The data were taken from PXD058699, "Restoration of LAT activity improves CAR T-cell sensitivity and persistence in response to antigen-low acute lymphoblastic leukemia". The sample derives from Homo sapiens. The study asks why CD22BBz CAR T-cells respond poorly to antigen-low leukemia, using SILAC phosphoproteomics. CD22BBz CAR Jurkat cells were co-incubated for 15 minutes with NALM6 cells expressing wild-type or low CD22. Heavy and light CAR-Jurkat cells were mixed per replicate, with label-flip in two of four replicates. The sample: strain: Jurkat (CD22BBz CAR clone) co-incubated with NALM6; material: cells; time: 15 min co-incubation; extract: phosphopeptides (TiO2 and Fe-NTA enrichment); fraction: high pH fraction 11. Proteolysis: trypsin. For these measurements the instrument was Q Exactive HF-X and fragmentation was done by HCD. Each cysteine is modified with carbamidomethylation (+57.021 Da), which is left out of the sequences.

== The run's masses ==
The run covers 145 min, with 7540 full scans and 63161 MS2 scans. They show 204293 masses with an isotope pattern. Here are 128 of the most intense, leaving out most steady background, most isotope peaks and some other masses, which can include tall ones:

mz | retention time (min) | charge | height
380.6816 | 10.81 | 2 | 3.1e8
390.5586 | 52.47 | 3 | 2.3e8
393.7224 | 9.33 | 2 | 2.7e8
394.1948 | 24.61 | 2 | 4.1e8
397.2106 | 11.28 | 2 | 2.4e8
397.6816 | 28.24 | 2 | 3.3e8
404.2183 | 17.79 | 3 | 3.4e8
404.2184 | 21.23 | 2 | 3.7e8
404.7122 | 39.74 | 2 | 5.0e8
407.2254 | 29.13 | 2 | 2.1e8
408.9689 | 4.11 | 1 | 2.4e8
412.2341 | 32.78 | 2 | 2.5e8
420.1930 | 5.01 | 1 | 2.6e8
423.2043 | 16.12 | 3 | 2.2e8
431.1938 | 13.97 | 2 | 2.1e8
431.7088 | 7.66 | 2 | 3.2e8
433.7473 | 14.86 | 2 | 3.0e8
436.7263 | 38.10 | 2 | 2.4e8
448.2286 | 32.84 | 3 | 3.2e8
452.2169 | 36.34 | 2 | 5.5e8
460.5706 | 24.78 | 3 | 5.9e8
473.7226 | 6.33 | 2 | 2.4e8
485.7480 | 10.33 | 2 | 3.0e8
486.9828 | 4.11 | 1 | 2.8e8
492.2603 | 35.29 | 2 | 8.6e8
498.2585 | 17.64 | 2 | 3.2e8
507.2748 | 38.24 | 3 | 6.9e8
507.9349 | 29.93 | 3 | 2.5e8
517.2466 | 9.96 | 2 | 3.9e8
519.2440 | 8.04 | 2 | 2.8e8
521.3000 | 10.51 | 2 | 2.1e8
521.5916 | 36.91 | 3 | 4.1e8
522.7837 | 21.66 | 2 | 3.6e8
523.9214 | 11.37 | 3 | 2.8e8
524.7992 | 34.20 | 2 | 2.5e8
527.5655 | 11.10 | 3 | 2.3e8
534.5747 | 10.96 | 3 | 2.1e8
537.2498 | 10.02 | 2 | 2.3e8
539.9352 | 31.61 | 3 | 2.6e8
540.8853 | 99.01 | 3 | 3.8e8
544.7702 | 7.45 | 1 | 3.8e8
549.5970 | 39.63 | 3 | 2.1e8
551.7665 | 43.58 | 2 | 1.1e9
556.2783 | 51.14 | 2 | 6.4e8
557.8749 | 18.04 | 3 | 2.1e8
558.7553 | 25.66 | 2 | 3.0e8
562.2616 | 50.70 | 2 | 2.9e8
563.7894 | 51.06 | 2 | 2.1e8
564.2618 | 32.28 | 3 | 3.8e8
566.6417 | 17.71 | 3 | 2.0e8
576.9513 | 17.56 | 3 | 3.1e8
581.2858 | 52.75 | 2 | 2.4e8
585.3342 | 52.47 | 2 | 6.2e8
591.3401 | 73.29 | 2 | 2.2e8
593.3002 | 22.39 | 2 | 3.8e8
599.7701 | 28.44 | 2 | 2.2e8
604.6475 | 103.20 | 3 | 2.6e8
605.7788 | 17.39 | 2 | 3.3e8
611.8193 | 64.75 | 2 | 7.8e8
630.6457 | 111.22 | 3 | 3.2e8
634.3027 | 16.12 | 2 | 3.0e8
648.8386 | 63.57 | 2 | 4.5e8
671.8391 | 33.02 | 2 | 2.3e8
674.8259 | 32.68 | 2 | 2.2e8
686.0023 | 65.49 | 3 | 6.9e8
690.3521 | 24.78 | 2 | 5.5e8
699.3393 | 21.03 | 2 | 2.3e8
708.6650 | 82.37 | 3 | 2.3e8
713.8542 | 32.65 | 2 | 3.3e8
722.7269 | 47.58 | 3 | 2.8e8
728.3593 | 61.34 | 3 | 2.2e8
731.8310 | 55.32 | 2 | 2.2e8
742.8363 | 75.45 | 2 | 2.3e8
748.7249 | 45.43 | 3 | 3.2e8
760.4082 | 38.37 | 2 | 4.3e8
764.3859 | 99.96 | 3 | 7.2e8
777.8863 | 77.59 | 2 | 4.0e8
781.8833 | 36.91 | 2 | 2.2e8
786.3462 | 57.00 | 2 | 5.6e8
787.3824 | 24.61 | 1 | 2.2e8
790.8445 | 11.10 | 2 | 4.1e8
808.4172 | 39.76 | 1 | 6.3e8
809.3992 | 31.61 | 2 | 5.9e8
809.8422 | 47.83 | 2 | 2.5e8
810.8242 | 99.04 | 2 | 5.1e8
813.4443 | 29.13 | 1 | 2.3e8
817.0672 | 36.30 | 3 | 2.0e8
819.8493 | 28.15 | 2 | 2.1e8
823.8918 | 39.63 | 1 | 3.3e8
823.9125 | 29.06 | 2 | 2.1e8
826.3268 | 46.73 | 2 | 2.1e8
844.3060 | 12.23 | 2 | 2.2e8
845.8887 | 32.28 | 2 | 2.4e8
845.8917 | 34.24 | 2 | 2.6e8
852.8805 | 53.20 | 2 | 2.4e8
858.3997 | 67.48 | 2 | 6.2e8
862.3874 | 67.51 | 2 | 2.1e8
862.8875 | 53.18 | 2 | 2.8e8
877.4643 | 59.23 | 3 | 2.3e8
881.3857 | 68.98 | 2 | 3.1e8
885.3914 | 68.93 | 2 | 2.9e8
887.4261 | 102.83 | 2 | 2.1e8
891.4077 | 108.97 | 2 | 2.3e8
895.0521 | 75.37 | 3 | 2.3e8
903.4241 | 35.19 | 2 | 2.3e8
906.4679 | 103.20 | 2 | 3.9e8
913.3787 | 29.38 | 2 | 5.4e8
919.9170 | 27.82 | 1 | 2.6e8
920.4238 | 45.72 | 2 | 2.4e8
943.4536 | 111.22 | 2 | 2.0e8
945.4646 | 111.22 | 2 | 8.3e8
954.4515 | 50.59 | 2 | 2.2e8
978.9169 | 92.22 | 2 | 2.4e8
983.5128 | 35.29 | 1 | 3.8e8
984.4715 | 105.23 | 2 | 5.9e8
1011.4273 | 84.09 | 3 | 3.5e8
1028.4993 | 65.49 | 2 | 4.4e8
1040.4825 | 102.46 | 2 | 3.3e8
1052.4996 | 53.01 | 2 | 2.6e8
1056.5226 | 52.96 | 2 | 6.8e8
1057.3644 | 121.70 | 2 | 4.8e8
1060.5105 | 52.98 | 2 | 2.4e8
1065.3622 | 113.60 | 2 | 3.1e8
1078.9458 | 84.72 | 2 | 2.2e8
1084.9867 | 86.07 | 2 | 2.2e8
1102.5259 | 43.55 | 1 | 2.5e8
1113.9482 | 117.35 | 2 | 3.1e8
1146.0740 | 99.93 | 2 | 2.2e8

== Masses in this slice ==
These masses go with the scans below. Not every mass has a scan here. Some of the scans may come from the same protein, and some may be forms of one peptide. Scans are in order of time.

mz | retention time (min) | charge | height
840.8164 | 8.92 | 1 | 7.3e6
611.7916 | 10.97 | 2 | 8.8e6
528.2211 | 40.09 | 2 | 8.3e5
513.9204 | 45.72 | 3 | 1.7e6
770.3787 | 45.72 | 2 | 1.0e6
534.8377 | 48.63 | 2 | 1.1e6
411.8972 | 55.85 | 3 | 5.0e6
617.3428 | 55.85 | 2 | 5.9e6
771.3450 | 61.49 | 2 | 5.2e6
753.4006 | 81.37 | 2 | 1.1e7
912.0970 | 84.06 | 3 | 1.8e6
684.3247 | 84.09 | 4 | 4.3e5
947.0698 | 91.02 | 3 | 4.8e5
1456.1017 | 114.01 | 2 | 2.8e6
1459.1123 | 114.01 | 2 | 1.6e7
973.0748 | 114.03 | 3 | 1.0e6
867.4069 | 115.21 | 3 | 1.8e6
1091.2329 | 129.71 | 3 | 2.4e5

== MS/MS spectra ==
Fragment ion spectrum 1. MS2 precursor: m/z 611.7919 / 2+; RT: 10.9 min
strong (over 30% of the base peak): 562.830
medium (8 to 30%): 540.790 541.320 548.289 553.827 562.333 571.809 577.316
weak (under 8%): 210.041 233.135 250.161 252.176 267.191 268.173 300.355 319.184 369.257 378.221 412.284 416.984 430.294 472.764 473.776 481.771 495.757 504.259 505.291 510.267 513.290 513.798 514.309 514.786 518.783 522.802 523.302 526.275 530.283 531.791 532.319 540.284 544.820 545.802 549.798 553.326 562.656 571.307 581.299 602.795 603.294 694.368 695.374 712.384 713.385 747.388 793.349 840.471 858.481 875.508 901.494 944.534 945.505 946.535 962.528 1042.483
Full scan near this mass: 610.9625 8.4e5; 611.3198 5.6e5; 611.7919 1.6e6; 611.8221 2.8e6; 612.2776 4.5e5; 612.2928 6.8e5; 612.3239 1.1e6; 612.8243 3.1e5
Interpretation: TNR(+6.02)TS(+79.97)PNNAR(+6.02), 0.40
From: Chromodomain Y-like protein (CDYL, Q9Y232), if the peptide is right
Annotation: 577.316 y5, 548.289 b5-H3PO4, 603.294 precursor-H2O²⁺ isotope, 602.795 precursor-H2O²⁺, 378.221 b3, 747.388 y7-H3PO4, 252.176 y2

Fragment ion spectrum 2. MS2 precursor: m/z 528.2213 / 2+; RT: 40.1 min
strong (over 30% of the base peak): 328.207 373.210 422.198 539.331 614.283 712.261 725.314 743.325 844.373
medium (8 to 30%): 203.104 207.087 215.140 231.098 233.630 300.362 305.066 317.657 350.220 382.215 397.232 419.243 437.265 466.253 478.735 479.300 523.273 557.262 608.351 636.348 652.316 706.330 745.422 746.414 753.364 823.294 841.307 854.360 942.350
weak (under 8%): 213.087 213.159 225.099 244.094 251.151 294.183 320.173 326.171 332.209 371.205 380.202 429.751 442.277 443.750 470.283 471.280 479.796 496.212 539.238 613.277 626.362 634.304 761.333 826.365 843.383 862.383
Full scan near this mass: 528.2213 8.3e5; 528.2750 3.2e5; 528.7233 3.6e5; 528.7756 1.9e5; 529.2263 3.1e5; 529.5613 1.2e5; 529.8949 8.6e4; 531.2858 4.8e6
Interpretation: LTEGCS(+79.97)FR(+6.02), 0.99
From: Small ribosomal subunit protein eS27 (RPS27, P42677) (or a close relative)
Annotation: 743.325 y6-H3PO4, 614.283 y5-H3PO4, 844.373 y7-H3PO4, 712.261 y5, 328.207 y2, 215.140 b2, 823.294 y6-H2O, 942.350 y7, 557.262 y4-H3PO4, 397.232 y3-H3PO4, 841.307 y6, 326.171 b3-H2O

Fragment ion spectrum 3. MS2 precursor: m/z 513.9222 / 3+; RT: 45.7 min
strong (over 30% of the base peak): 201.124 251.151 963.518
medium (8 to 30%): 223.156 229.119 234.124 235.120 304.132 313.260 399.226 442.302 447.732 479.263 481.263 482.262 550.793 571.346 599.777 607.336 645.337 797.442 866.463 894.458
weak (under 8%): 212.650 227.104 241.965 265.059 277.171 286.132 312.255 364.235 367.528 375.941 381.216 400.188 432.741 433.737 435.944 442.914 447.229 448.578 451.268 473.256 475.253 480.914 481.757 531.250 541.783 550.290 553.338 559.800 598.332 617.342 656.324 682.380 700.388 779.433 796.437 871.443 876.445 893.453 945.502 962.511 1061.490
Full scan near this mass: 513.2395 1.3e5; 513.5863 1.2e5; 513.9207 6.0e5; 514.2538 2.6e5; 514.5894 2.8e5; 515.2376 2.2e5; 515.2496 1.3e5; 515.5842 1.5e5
Interpretation: DLLHPS(+79.97)PEEEK(+4.03)R(+6.02), 0.99
From: Small ribosomal subunit protein eS27 (RPS27, P42677)
Annotation: 201.124 a2, 963.518 y8-H3PO4, 251.151 int LH, 229.119 b2, 482.262 y8-H3PO4²⁺, 550.793 y9-H3PO4²⁺, 571.346 y4, 235.120 int HP, 313.260 y2, 399.226 y6²⁺, 797.442 y6, 479.263 b4, 481.263 precursor-H3PO4³⁺, 223.156 int LH-CO, 645.337 b6-H3PO4, 599.777 y9²⁺, 607.336 y10-H3PO4²⁺, 442.302 y3, 866.463 y7-H3PO4, 1061.490 y8, 531.250 y8²⁺, 277.171 y4-H2O²⁺, 451.268 a4, 700.388 y5, 656.324 y10²⁺, 265.059 int PS(+79.97), 212.650 y3-H2O²⁺, 364.235 int LLH, 682.380 y5-H2O, 433.737 y7-H3PO4²⁺, 553.338 y4-H2O, 779.433 y6-H2O, 400.188 y9³⁺, 227.104 int PE

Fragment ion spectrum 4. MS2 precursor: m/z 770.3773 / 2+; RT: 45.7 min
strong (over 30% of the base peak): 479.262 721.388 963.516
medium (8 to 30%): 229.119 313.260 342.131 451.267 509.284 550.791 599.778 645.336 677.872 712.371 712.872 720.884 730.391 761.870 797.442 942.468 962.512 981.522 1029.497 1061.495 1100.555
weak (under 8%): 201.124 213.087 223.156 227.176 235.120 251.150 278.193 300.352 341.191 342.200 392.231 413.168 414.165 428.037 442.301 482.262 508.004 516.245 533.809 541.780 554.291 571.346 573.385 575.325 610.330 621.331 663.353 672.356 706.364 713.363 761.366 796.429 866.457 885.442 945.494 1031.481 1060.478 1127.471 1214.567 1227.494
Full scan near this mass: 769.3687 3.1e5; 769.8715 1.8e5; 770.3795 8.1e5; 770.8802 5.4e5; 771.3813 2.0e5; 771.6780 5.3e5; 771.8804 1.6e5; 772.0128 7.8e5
The same neutral mass as scan 3, at another charge and at about the same time. Shared peaks include that scan's b2, b4, y2, y3, y4, y6, y8 and y9²⁺.
Interpretation: DLLHPS(+79.97)PEEEK(+4.03)R(+6.02), 0.99
From: Small ribosomal subunit protein eS27 (RPS27, P42677)
Annotation: 963.516 y8-H3PO4, 721.388 precursor-H3PO4²⁺, 479.262 b4, 1061.495 y8, 797.442 y6, 451.267 a4, 550.791 y9-H3PO4²⁺, 313.260 y2, 599.778 y9²⁺, 712.872 y11²⁺, 645.336 b6-H3PO4, 229.119 b2, 761.870 precursor-NH3²⁺, 235.120 int HP, 866.457 y7-H3PO4, 201.124 a2, 761.366 precursor-H2O²⁺, 227.176 int LL, 251.150 int LH, 482.262 y8-H3PO4²⁺, 223.156 int LH-CO, 1227.494 b10, 442.301 y3, 571.346 y4, 342.200 b3

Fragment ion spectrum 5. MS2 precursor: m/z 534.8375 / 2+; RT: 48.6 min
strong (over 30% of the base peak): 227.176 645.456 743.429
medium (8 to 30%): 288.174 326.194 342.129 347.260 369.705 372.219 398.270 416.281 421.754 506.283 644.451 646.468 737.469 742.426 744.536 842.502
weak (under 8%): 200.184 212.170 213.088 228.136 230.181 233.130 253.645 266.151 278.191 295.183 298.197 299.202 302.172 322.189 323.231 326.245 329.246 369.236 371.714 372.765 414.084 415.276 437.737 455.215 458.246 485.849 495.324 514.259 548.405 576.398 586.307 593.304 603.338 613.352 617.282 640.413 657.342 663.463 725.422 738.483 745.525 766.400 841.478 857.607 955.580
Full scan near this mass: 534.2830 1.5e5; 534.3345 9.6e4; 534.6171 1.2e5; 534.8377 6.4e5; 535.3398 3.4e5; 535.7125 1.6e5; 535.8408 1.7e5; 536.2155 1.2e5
Interpretation: ILVPK(+4.03)S(+79.97)PVK(+4.03), 0.99
From: Chromodomain Y-like protein (CDYL, Q9Y232)
Annotation: 227.176 b2, 743.429 y6, 645.456 y6-H3PO4, 416.281 y4-H3PO4, 842.502 y7, 372.219 y6²⁺, 347.260 y3, 421.754 y7²⁺, 230.181 int PK(+4.03), 593.304 int PK(+4.03)S(+79.97)PV, 323.231 y6-H3PO4²⁺, 326.245 b3, 955.580 y8, 372.765 y7-H3PO4²⁺, 548.405 y5-H3PO4, 857.607 y8-H3PO4, 329.246 y3-H2O, 725.422 y6-H2O, 514.259 y4, 485.849 precursor-H3PO4²⁺

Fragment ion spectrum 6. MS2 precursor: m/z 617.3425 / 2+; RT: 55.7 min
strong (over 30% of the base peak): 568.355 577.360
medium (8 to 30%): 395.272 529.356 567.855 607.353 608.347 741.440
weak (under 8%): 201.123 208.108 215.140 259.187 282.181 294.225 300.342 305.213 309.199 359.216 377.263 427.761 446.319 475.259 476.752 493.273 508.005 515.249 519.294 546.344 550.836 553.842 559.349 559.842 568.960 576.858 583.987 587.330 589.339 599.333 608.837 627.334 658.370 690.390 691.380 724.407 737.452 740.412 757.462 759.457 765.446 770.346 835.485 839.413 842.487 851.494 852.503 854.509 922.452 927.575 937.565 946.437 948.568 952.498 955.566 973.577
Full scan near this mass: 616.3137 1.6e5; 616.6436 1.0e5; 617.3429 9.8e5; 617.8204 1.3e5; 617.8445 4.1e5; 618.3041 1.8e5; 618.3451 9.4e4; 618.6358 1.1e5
Interpretation: GILR(+6.02)T(+79.97)PDTIR(+6.02), 0.99
From: Clathrin heavy chain 1 (CLTC, Q00610)
Annotation: 568.355 precursor-H3PO4²⁺, 607.353 y5, 529.356 b5-H3PO4, 395.272 y3, 741.440 b7-H3PO4, 627.334 b5, 839.413 b7, 690.390 y6-H3PO4, 842.487 b8-H3PO4, 446.319 b4, 589.339 y5-H2O, 294.225 y2, 215.140 int TI, 955.566 b9-H3PO4, 493.273 y4-NH3, 922.452 b8-H2O, 377.263 y3-H2O

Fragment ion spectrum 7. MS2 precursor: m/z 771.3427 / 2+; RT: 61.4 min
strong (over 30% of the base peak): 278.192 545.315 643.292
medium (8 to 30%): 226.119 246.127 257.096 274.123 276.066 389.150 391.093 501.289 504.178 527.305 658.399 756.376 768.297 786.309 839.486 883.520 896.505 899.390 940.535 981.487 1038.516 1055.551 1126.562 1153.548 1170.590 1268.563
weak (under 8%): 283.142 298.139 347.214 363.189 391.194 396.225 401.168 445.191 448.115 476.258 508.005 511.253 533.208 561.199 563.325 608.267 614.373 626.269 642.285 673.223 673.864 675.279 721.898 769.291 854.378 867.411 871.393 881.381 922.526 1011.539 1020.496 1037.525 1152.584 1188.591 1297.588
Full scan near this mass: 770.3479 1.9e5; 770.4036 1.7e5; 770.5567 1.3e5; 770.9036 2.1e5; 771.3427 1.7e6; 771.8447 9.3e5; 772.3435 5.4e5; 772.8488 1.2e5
Interpretation: LCDDGPQLPTS(+79.97)PR(+6.02), 0.99
From: Vinexin (SORBS3, O60504)
Annotation: 643.292 y5, 278.192 y2, 545.315 y5-H3PO4, 274.123 b2, 1038.516 y9, 1170.590 y11-H3PO4, 1268.563 y11, 756.376 y6, 981.487 y8, 940.535 y9-H3PO4, 391.093 int CDD, 658.399 y6-H3PO4, 276.066 int CD, 389.150 b3, 246.127 a2, 786.309 b7, 899.390 b8, 504.178 b4, 226.119 int PQ, 1055.551 y10-H3PO4, 768.297 b7-H2O, 448.115 int CDDG, 881.381 b8-H2O, 769.291 b7-NH3, 347.214 y3-H3PO4, 867.411 y7-NH3, 626.269 y5-NH3, 283.142 int GPQ, 561.199 b5, 396.225 int GPQL, 445.191 y3, 1020.496 y9-H2O

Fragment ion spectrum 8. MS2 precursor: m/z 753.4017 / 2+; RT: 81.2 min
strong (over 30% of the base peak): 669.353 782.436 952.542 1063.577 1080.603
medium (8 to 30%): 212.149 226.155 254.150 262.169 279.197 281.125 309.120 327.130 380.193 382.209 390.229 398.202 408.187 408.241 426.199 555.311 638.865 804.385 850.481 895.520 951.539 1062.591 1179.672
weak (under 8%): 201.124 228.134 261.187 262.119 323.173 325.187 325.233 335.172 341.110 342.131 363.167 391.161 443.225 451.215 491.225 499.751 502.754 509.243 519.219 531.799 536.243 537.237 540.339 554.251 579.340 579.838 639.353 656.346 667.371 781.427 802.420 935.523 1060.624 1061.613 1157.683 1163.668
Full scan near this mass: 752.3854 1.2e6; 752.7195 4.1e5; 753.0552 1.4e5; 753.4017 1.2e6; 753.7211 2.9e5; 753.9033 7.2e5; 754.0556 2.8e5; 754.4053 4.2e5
Interpretation: GDGPVQGIINFEQK(+4.03), 0.99
From: Superoxide dismutase [Cu-Zn] (SOD1, P00441)
Annotation: 952.542 y8, 1063.577 y9-NH3, 782.436 y6, 1080.603 y9, 669.353 y5, 426.199 b5, 555.311 y4, 1062.591 y9-H2O, 398.202 a5, 895.520 y7, 279.197 y2, 390.229 y3-H2O, 408.187 b5-H2O, 327.130 b4, 1179.672 y10, 382.209 int GPVQ, 254.150 int GPV, 262.169 y2-NH3, 309.120 b4-H2O, 638.865 y11²⁺, 408.241 y3, 325.187 int PVQ, 935.523 y8-NH3, 519.219 int NFEQ, 261.187 y2-H2O, 391.161 int NFE, 667.371 y12²⁺, 536.243 b6-H2O, 228.134 int VQ, 537.237 b6-NH3, 262.119 int NF, 531.799 y9-H2O²⁺

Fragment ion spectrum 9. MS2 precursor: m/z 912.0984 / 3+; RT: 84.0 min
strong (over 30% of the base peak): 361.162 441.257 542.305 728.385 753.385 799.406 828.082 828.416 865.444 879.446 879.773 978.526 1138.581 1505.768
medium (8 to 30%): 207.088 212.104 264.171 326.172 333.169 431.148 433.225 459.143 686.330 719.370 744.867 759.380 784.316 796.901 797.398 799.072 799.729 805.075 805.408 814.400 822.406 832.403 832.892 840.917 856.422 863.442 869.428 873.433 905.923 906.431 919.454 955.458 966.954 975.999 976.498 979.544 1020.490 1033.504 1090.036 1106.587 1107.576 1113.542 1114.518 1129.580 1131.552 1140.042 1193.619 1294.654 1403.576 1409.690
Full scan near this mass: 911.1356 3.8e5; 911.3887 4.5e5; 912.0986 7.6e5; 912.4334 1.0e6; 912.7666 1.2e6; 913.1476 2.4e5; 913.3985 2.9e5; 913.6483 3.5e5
Interpretation: GPS(+79.97)HPLDLGTSSPNTSQIHWTPYR(+6.02), 0.99
From: Vinexin (SORBS3, O60504)
Annotation: 879.773 precursor-H3PO4³⁺ isotope, 865.444 y6, 361.162 b4-H3PO4, 728.385 y5, 542.305 y4, 441.257 y3, 1138.581 y20²⁺, 879.446 precursor-H3PO4³⁺, 753.385 y12²⁺, 1505.768 y12, 799.406 b8-H3PO4, 978.526 y7, 805.408 y21³⁺ isotope, 433.225 y6²⁺, 1131.552 b12-H3PO4, 906.431 precursor-NH3³⁺, 1193.619 y9, 976.498 y17²⁺ isotope, 1106.587 y8, 919.454 y16²⁺, 1129.580 y20-H2O²⁺, 805.075 y21³⁺, 975.999 y17²⁺, 1033.504 y18²⁺, 431.148 a4, 326.172 int PLD, 797.398 y13²⁺ isotope, 212.104 int PN, 459.143 b4, 744.867 y12-NH3²⁺, 686.330 b7-H3PO4, 796.901 y13²⁺

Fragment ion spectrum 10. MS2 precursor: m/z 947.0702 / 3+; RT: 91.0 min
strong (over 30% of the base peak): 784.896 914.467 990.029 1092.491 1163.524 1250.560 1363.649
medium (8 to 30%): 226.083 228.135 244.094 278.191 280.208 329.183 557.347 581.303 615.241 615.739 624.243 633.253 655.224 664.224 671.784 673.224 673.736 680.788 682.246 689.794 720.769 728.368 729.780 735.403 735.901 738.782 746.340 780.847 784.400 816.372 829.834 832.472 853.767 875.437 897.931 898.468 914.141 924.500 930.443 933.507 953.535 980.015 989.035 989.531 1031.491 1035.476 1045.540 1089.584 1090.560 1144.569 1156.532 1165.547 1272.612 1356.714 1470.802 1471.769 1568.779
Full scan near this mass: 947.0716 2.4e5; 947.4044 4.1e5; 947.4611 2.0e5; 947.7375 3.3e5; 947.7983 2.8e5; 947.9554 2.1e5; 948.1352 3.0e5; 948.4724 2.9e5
Interpretation: ECDR(+6.02)S(+79.97)HSGSSSSLLSAGCFFGDEVR(+6.02), 0.35 or ECDR(+6.02)SHS(+79.97)GSSSSLLSAGCFFGDEVR(+6.02), 0.20 or ECDR(+6.02)SHSGS(+79.97)SSSLLSAGCFFGDEVR(+6.02), 0.10 or ECDR(+6.02)SHSGSS(+79.97)SSLLSAGCFFGDEVR(+6.02), 0.10
From: Tectonin beta-propeller repeat-containing protein 1 (TECPR1, Q7Z6L1), if the peptide is right
Annotation under the best match: 1250.560 y11, 1092.491 y9, 1163.524 y10, 1363.649 y12, 729.780 b13-H2O²⁺, 875.437 y7, 728.368 y6, 1035.476 y8, 581.303 y5, 689.794 b13-H3PO4²⁺, 746.340 b14-H3PO4²⁺, 829.834 b15-H2O²⁺, 738.782 b13²⁺, 682.246 b12²⁺, 280.208 y2, 633.253 b12-H3PO4²⁺, 673.736 b12-NH3²⁺, 329.183 int LSAG

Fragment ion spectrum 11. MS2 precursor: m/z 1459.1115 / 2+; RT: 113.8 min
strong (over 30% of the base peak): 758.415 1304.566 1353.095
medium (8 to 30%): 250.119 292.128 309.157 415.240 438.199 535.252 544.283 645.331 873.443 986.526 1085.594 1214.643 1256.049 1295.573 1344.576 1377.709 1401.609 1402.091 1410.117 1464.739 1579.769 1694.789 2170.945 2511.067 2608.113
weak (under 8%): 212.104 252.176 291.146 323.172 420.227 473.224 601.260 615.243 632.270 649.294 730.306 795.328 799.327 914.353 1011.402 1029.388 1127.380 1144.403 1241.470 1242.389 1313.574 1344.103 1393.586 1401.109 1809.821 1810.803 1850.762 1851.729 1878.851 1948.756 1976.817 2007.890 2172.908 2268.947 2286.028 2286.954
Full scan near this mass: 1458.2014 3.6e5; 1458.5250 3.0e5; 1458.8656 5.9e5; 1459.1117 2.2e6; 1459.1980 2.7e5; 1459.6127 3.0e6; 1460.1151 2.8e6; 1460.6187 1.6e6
Interpretation: NPPPQDYES(+79.97)DDDSYEVLDLTEYAR(+6.02), 0.99
From: FUN14 domain-containing protein 1 (FUNDC1, Q8IVP5)
Annotation: 1304.566 y22-H3PO4²⁺, 1353.095 y23-H3PO4²⁺, 758.415 y6, 1464.739 y12, 986.526 y8, 873.443 y7, 1402.091 y23²⁺, 438.199 int PPQD, 1085.594 y9, 1579.769 y13, 645.331 y5, 1694.789 y14, 1214.643 y10, 2170.945 y18-H3PO4, 415.240 y3, 309.157 b3, 1410.117 precursor-H3PO4²⁺, 2511.067 y21-H3PO4, 1256.049 y21-H3PO4²⁺, 535.252 int PPPQD, 292.128 b3-NH3, 1377.709 y11, 544.283 y4, 291.146 b3-H2O, 1878.851 y16-H3PO4, 1809.821 y15, 2007.890 y17-H3PO4, 212.104 b2, 252.176 y2, 730.306 int PPQDYE, 323.172 int PPQ, 1393.586 y23-NH3²⁺, 632.270 b6-NH3, 649.294 b6, 1976.817 y16, 420.227 int PPPQ, 601.260 int PPQDY, 795.328 b7-NH3

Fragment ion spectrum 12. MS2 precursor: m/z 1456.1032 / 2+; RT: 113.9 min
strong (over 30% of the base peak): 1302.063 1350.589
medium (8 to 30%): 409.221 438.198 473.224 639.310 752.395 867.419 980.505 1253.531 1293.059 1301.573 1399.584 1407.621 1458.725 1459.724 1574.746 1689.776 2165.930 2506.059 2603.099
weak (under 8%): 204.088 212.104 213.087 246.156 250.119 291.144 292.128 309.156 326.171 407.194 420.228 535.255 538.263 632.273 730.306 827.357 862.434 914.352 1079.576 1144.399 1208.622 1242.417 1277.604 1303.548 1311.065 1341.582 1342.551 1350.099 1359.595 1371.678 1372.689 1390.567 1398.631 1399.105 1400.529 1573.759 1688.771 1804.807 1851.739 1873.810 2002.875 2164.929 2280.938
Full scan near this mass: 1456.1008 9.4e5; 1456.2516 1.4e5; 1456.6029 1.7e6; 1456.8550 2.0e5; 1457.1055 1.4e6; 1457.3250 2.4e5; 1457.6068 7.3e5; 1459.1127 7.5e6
Relative to scan 11, the neutral mass is about 6.02 Da lighter. Recurring here: that scan's b2 and b3. Moved by the same mass: scan 11's y2 to 246.156, y3 to 409.221, y4 to 538.263, y5 to 639.310, y6 to 752.395.
Interpretation: NPPPQDYES(+79.97)DDDSYEVLDLTEYAR, 0.98
From: FUN14 domain-containing protein 1 (FUNDC1, Q8IVP5)
Annotation: 752.395 y6, 1459.724 y12 isotope, 867.419 y7, 980.505 y8, 1301.573 y22-H3PO4²⁺, 438.198 int PPQD, 1458.725 y12, 639.310 y5, 1689.776 y14 isotope, 409.221 y3, 1079.576 y9, 309.156 b3, 1208.622 y10, 535.255 int PPPQD, 291.144 b3-H2O, 1688.771 y14, 292.128 b3-NH3, 538.263 y4, 1372.689 y11 isotope, 212.104 b2, 730.306 int PPQDYE, 1390.567 y23-NH3²⁺, 246.156 y2, 1350.099 y23-H3PO4²⁺, 2164.929 y18-H3PO4, 420.228 int PPPQ, 632.273 b6-NH3, 1371.678 y11

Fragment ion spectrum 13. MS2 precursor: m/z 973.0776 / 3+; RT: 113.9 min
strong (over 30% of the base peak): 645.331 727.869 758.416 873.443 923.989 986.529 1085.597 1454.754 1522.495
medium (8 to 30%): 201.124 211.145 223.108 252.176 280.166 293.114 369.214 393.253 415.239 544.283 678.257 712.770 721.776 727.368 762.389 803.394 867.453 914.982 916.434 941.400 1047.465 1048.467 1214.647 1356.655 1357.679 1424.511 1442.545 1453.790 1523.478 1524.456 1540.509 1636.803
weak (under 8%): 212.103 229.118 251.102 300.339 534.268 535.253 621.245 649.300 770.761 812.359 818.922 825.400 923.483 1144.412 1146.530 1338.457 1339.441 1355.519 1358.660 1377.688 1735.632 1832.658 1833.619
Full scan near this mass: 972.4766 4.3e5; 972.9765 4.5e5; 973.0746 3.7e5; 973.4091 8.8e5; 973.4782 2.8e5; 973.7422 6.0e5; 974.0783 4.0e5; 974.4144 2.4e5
The same neutral mass as scan 11, in a different charge state and at about the same time. The peaks in common include scan 11's y4, y5, y6, y7, y8, y9, y10 and y11.
Interpretation: NPPPQDYES(+79.97)DDDSYEVLDLTEYAR(+6.02), 0.95
From: FUN14 domain-containing protein 1 (FUNDC1, Q8IVP5)
Annotation: 986.529 y8, 873.443 y7, 645.331 y5, 1085.597 y9, 758.416 y6, 1522.495 b13-H2O, 1214.647 y10, 293.114 int YE, 415.239 y3, 544.283 y4, 1523.478 b13-NH3, 1540.509 b13, 1442.545 b13-H3PO4, 201.124 int EV-CO, 223.108 int SY-CO, 252.176 y2, 941.400 b8, 1377.688 y11, 229.118 int EV, 535.253 int PPPQD, 534.268 b5, 812.359 b7, 1338.457 b11, 649.300 b6, 212.103 b2, 251.102 int SY

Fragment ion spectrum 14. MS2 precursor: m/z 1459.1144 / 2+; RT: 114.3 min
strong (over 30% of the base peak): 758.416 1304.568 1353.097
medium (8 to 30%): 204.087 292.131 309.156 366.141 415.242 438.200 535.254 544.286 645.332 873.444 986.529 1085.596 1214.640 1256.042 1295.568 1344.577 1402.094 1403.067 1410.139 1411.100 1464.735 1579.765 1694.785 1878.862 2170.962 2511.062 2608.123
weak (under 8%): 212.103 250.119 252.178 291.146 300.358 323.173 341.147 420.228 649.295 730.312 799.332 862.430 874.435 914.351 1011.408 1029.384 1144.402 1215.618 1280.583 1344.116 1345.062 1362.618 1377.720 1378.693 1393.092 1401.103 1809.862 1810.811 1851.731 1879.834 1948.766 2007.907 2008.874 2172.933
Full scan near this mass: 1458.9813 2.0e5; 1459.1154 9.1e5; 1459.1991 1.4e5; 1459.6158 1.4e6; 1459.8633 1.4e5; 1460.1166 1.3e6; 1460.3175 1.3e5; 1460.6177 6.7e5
The same neutral mass as scan 13, at another charge and at about the same time. The peaks in common include that scan's y3, y4, y5, y6, y7, y8, y9 and y10.
Interpretation: NPPPQDYES(+79.97)DDDSYEVLDLTEYAR(+6.02), 0.99
From: FUN14 domain-containing protein 1 (FUNDC1, Q8IVP5)
Annotation: 1304.568 y22-H3PO4²⁺, 1353.097 y23-H3PO4²⁺, 758.416 y6, 1464.735 y12, 873.444 y7, 1402.094 y23²⁺, 986.529 y8, 1085.596 y9, 438.200 int PPQD, 645.332 y5, 1579.765 y13, 1694.785 y14, 1256.042 y21-H3PO4²⁺, 2170.962 y18-H3PO4, 309.156 b3, 415.242 y3, 1214.640 y10, 2608.123 y22-H3PO4, 2511.062 y21-H3PO4, 544.286 y4, 535.254 int PPPQD, 292.131 b3-NH3, 291.146 b3-H2O, 1345.062 y22-NH3²⁺, 730.312 int PPQDYE, 420.228 int PPPQ, 323.173 int PPQ, 252.178 y2, 1393.092 y23-H2O²⁺, 212.103 b2, 341.147 int PQD, 649.295 b6

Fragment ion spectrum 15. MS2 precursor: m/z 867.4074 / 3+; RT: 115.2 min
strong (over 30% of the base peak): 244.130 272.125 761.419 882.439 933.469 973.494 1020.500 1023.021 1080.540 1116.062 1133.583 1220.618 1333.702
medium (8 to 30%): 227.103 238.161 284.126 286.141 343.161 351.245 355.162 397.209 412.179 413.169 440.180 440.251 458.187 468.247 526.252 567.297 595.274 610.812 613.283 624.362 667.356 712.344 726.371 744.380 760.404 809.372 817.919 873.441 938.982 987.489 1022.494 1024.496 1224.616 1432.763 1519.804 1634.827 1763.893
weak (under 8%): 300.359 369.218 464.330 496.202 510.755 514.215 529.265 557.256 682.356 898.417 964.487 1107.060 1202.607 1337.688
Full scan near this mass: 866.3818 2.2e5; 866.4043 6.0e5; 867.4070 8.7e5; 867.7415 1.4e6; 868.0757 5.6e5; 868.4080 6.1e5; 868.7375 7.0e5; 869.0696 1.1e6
Interpretation: DGVADVS(+79.97)IEDSVISLSGDHCIIGR(+6.02), 0.99
From: Superoxide dismutase [Cu-Zn] (SOD1, P00441)
Annotation: 1220.618 y11, 272.125 b3, 1020.500 y9, 1333.702 y12, 882.439 y16²⁺, 1023.021 y19-H3PO4²⁺, 973.494 y18-H3PO4²⁺, 1080.540 y20-H3PO4²⁺, 1116.062 y21-H3PO4²⁺, 1133.583 y10, 933.469 y8, 244.130 a3, 761.419 y6, 458.187 b5, 238.161 y2, 817.919 y15²⁺, 760.404 y14²⁺, 343.161 b4, 667.356 y12²⁺, 610.812 y11²⁺, 938.982 y17²⁺, 1519.804 y14, 624.362 y5, 351.245 y3, 440.180 b5-H2O, 1432.763 y13, 873.441 y16-H2O²⁺, 1634.827 y15, 567.297 y10²⁺, 286.141 int VAD, 510.755 y9²⁺, 557.256 b6, 464.330 y4, 1202.607 y11-H2O, 529.265 a6

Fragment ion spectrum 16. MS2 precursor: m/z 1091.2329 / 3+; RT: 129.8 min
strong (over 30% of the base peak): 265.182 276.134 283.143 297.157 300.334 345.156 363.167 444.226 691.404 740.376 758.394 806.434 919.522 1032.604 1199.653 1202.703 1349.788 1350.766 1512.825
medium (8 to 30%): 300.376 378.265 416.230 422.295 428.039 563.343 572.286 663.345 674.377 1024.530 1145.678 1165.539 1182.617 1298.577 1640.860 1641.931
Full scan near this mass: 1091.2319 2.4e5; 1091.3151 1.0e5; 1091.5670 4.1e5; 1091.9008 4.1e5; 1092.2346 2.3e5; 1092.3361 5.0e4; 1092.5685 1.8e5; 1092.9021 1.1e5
Interpretation: FQSVPAQPGQTS(+79.97)PLLQYFGILLDQGQLNK(+4.03), 0.85 or FQSVPAQPGQT(+79.97)SPLLQYFGILLDQGQLNK(+4.03), 0.10
From: Clathrin heavy chain 1 (CLTC, Q00610)
Annotation under the best match: 345.156 b3-H2O, 1202.703 y11, 444.226 b4-H2O, 1032.604 y9, 919.522 y8, 806.434 y7, 276.134 b2, 1349.788 y12, 297.157 int PAQ, 1512.825 y13, 758.394 b7, 740.376 b7-H2O, 363.167 b3, 691.404 y6, 283.143 int QPG, 265.182 y2, 674.377 y6-NH3, 563.343 y5, 378.265 y3, 1145.678 y10

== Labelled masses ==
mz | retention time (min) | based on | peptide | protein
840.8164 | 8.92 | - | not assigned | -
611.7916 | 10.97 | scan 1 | TNR(+6.02)TS(+79.97)PNNAR(+6.02) (only a guess) | CDYL, if the peptide is right
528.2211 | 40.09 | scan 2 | LTEGCS(+79.97)FR(+6.02) | RPS27 (or a close relative)
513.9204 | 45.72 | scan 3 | DLLHPS(+79.97)PEEEK(+4.03)R(+6.02) | RPS27
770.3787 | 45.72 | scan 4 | DLLHPS(+79.97)PEEEK(+4.03)R(+6.02) | RPS27
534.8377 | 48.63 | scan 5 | ILVPK(+4.03)S(+79.97)PVK(+4.03) | CDYL
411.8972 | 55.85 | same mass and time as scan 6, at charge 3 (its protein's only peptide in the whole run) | GILR(+6.02)T(+79.97)PDTIR(+6.02) | CLTC (rests on one peptide)
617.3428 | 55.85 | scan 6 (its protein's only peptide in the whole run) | GILR(+6.02)T(+79.97)PDTIR(+6.02) | CLTC (rests on one peptide)
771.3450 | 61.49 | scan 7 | LCDDGPQLPTS(+79.97)PR(+6.02) | SORBS3
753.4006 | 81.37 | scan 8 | GDGPVQGIINFEQK(+4.03) | SOD1
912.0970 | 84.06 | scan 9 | GPS(+79.97)HPLDLGTSSPNTSQIHWTPYR(+6.02) | SORBS3
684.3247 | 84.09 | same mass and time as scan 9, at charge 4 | GPS(+79.97)HPLDLGTSSPNTSQIHWTPYR(+6.02) | SORBS3
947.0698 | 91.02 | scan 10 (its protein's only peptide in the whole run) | ECDR(+6.02)S(+79.97)HSGSSSSLLSAGCFFGDEVR(+6.02) (only a guess) | TECPR1, if the peptide is right (rests on one peptide)
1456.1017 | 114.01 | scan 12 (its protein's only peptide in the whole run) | NPPPQDYES(+79.97)DDDSYEVLDLTEYAR | FUNDC1 (rests on one peptide)
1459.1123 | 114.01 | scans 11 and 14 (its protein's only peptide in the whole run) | NPPPQDYES(+79.97)DDDSYEVLDLTEYAR(+6.02) | FUNDC1 (rests on one peptide)
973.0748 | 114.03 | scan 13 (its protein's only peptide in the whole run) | NPPPQDYES(+79.97)DDDSYEVLDLTEYAR(+6.02) | FUNDC1 (rests on one peptide)
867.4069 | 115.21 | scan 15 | DGVADVS(+79.97)IEDSVISLSGDHCIIGR(+6.02) | SOD1
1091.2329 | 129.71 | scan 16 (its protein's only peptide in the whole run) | FQSVPAQPGQTS(+79.97)PLLQYFGILLDQGQLNK(+4.03) (site uncertain) | CLTC (rests on one peptide)

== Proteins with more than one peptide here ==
- Scans 2, 3 and 4: 2 peptides of Small ribosomal subunit protein eS27 (RPS27, P42677). These scans cover residues 6-17 and 73-80 of its 84 residues. 1 of the peptides could also come from a close relative.
- Scans 6 and 16: 2 peptides of Clathrin heavy chain 1 (CLTC, Q00610). These scans cover residues 390-399 and 401-429 of its 1675 residues.
- Scans 7 and 9: 2 peptides of Vinexin (SORBS3, O60504). These scans cover residues 520-532 and 595-618 of its 671 residues.
- Scans 8 and 15: 2 peptides of Superoxide dismutase [Cu-Zn] (SOD1, P00441). These scans cover residues 11-24 and 93-116 of its 154 residues.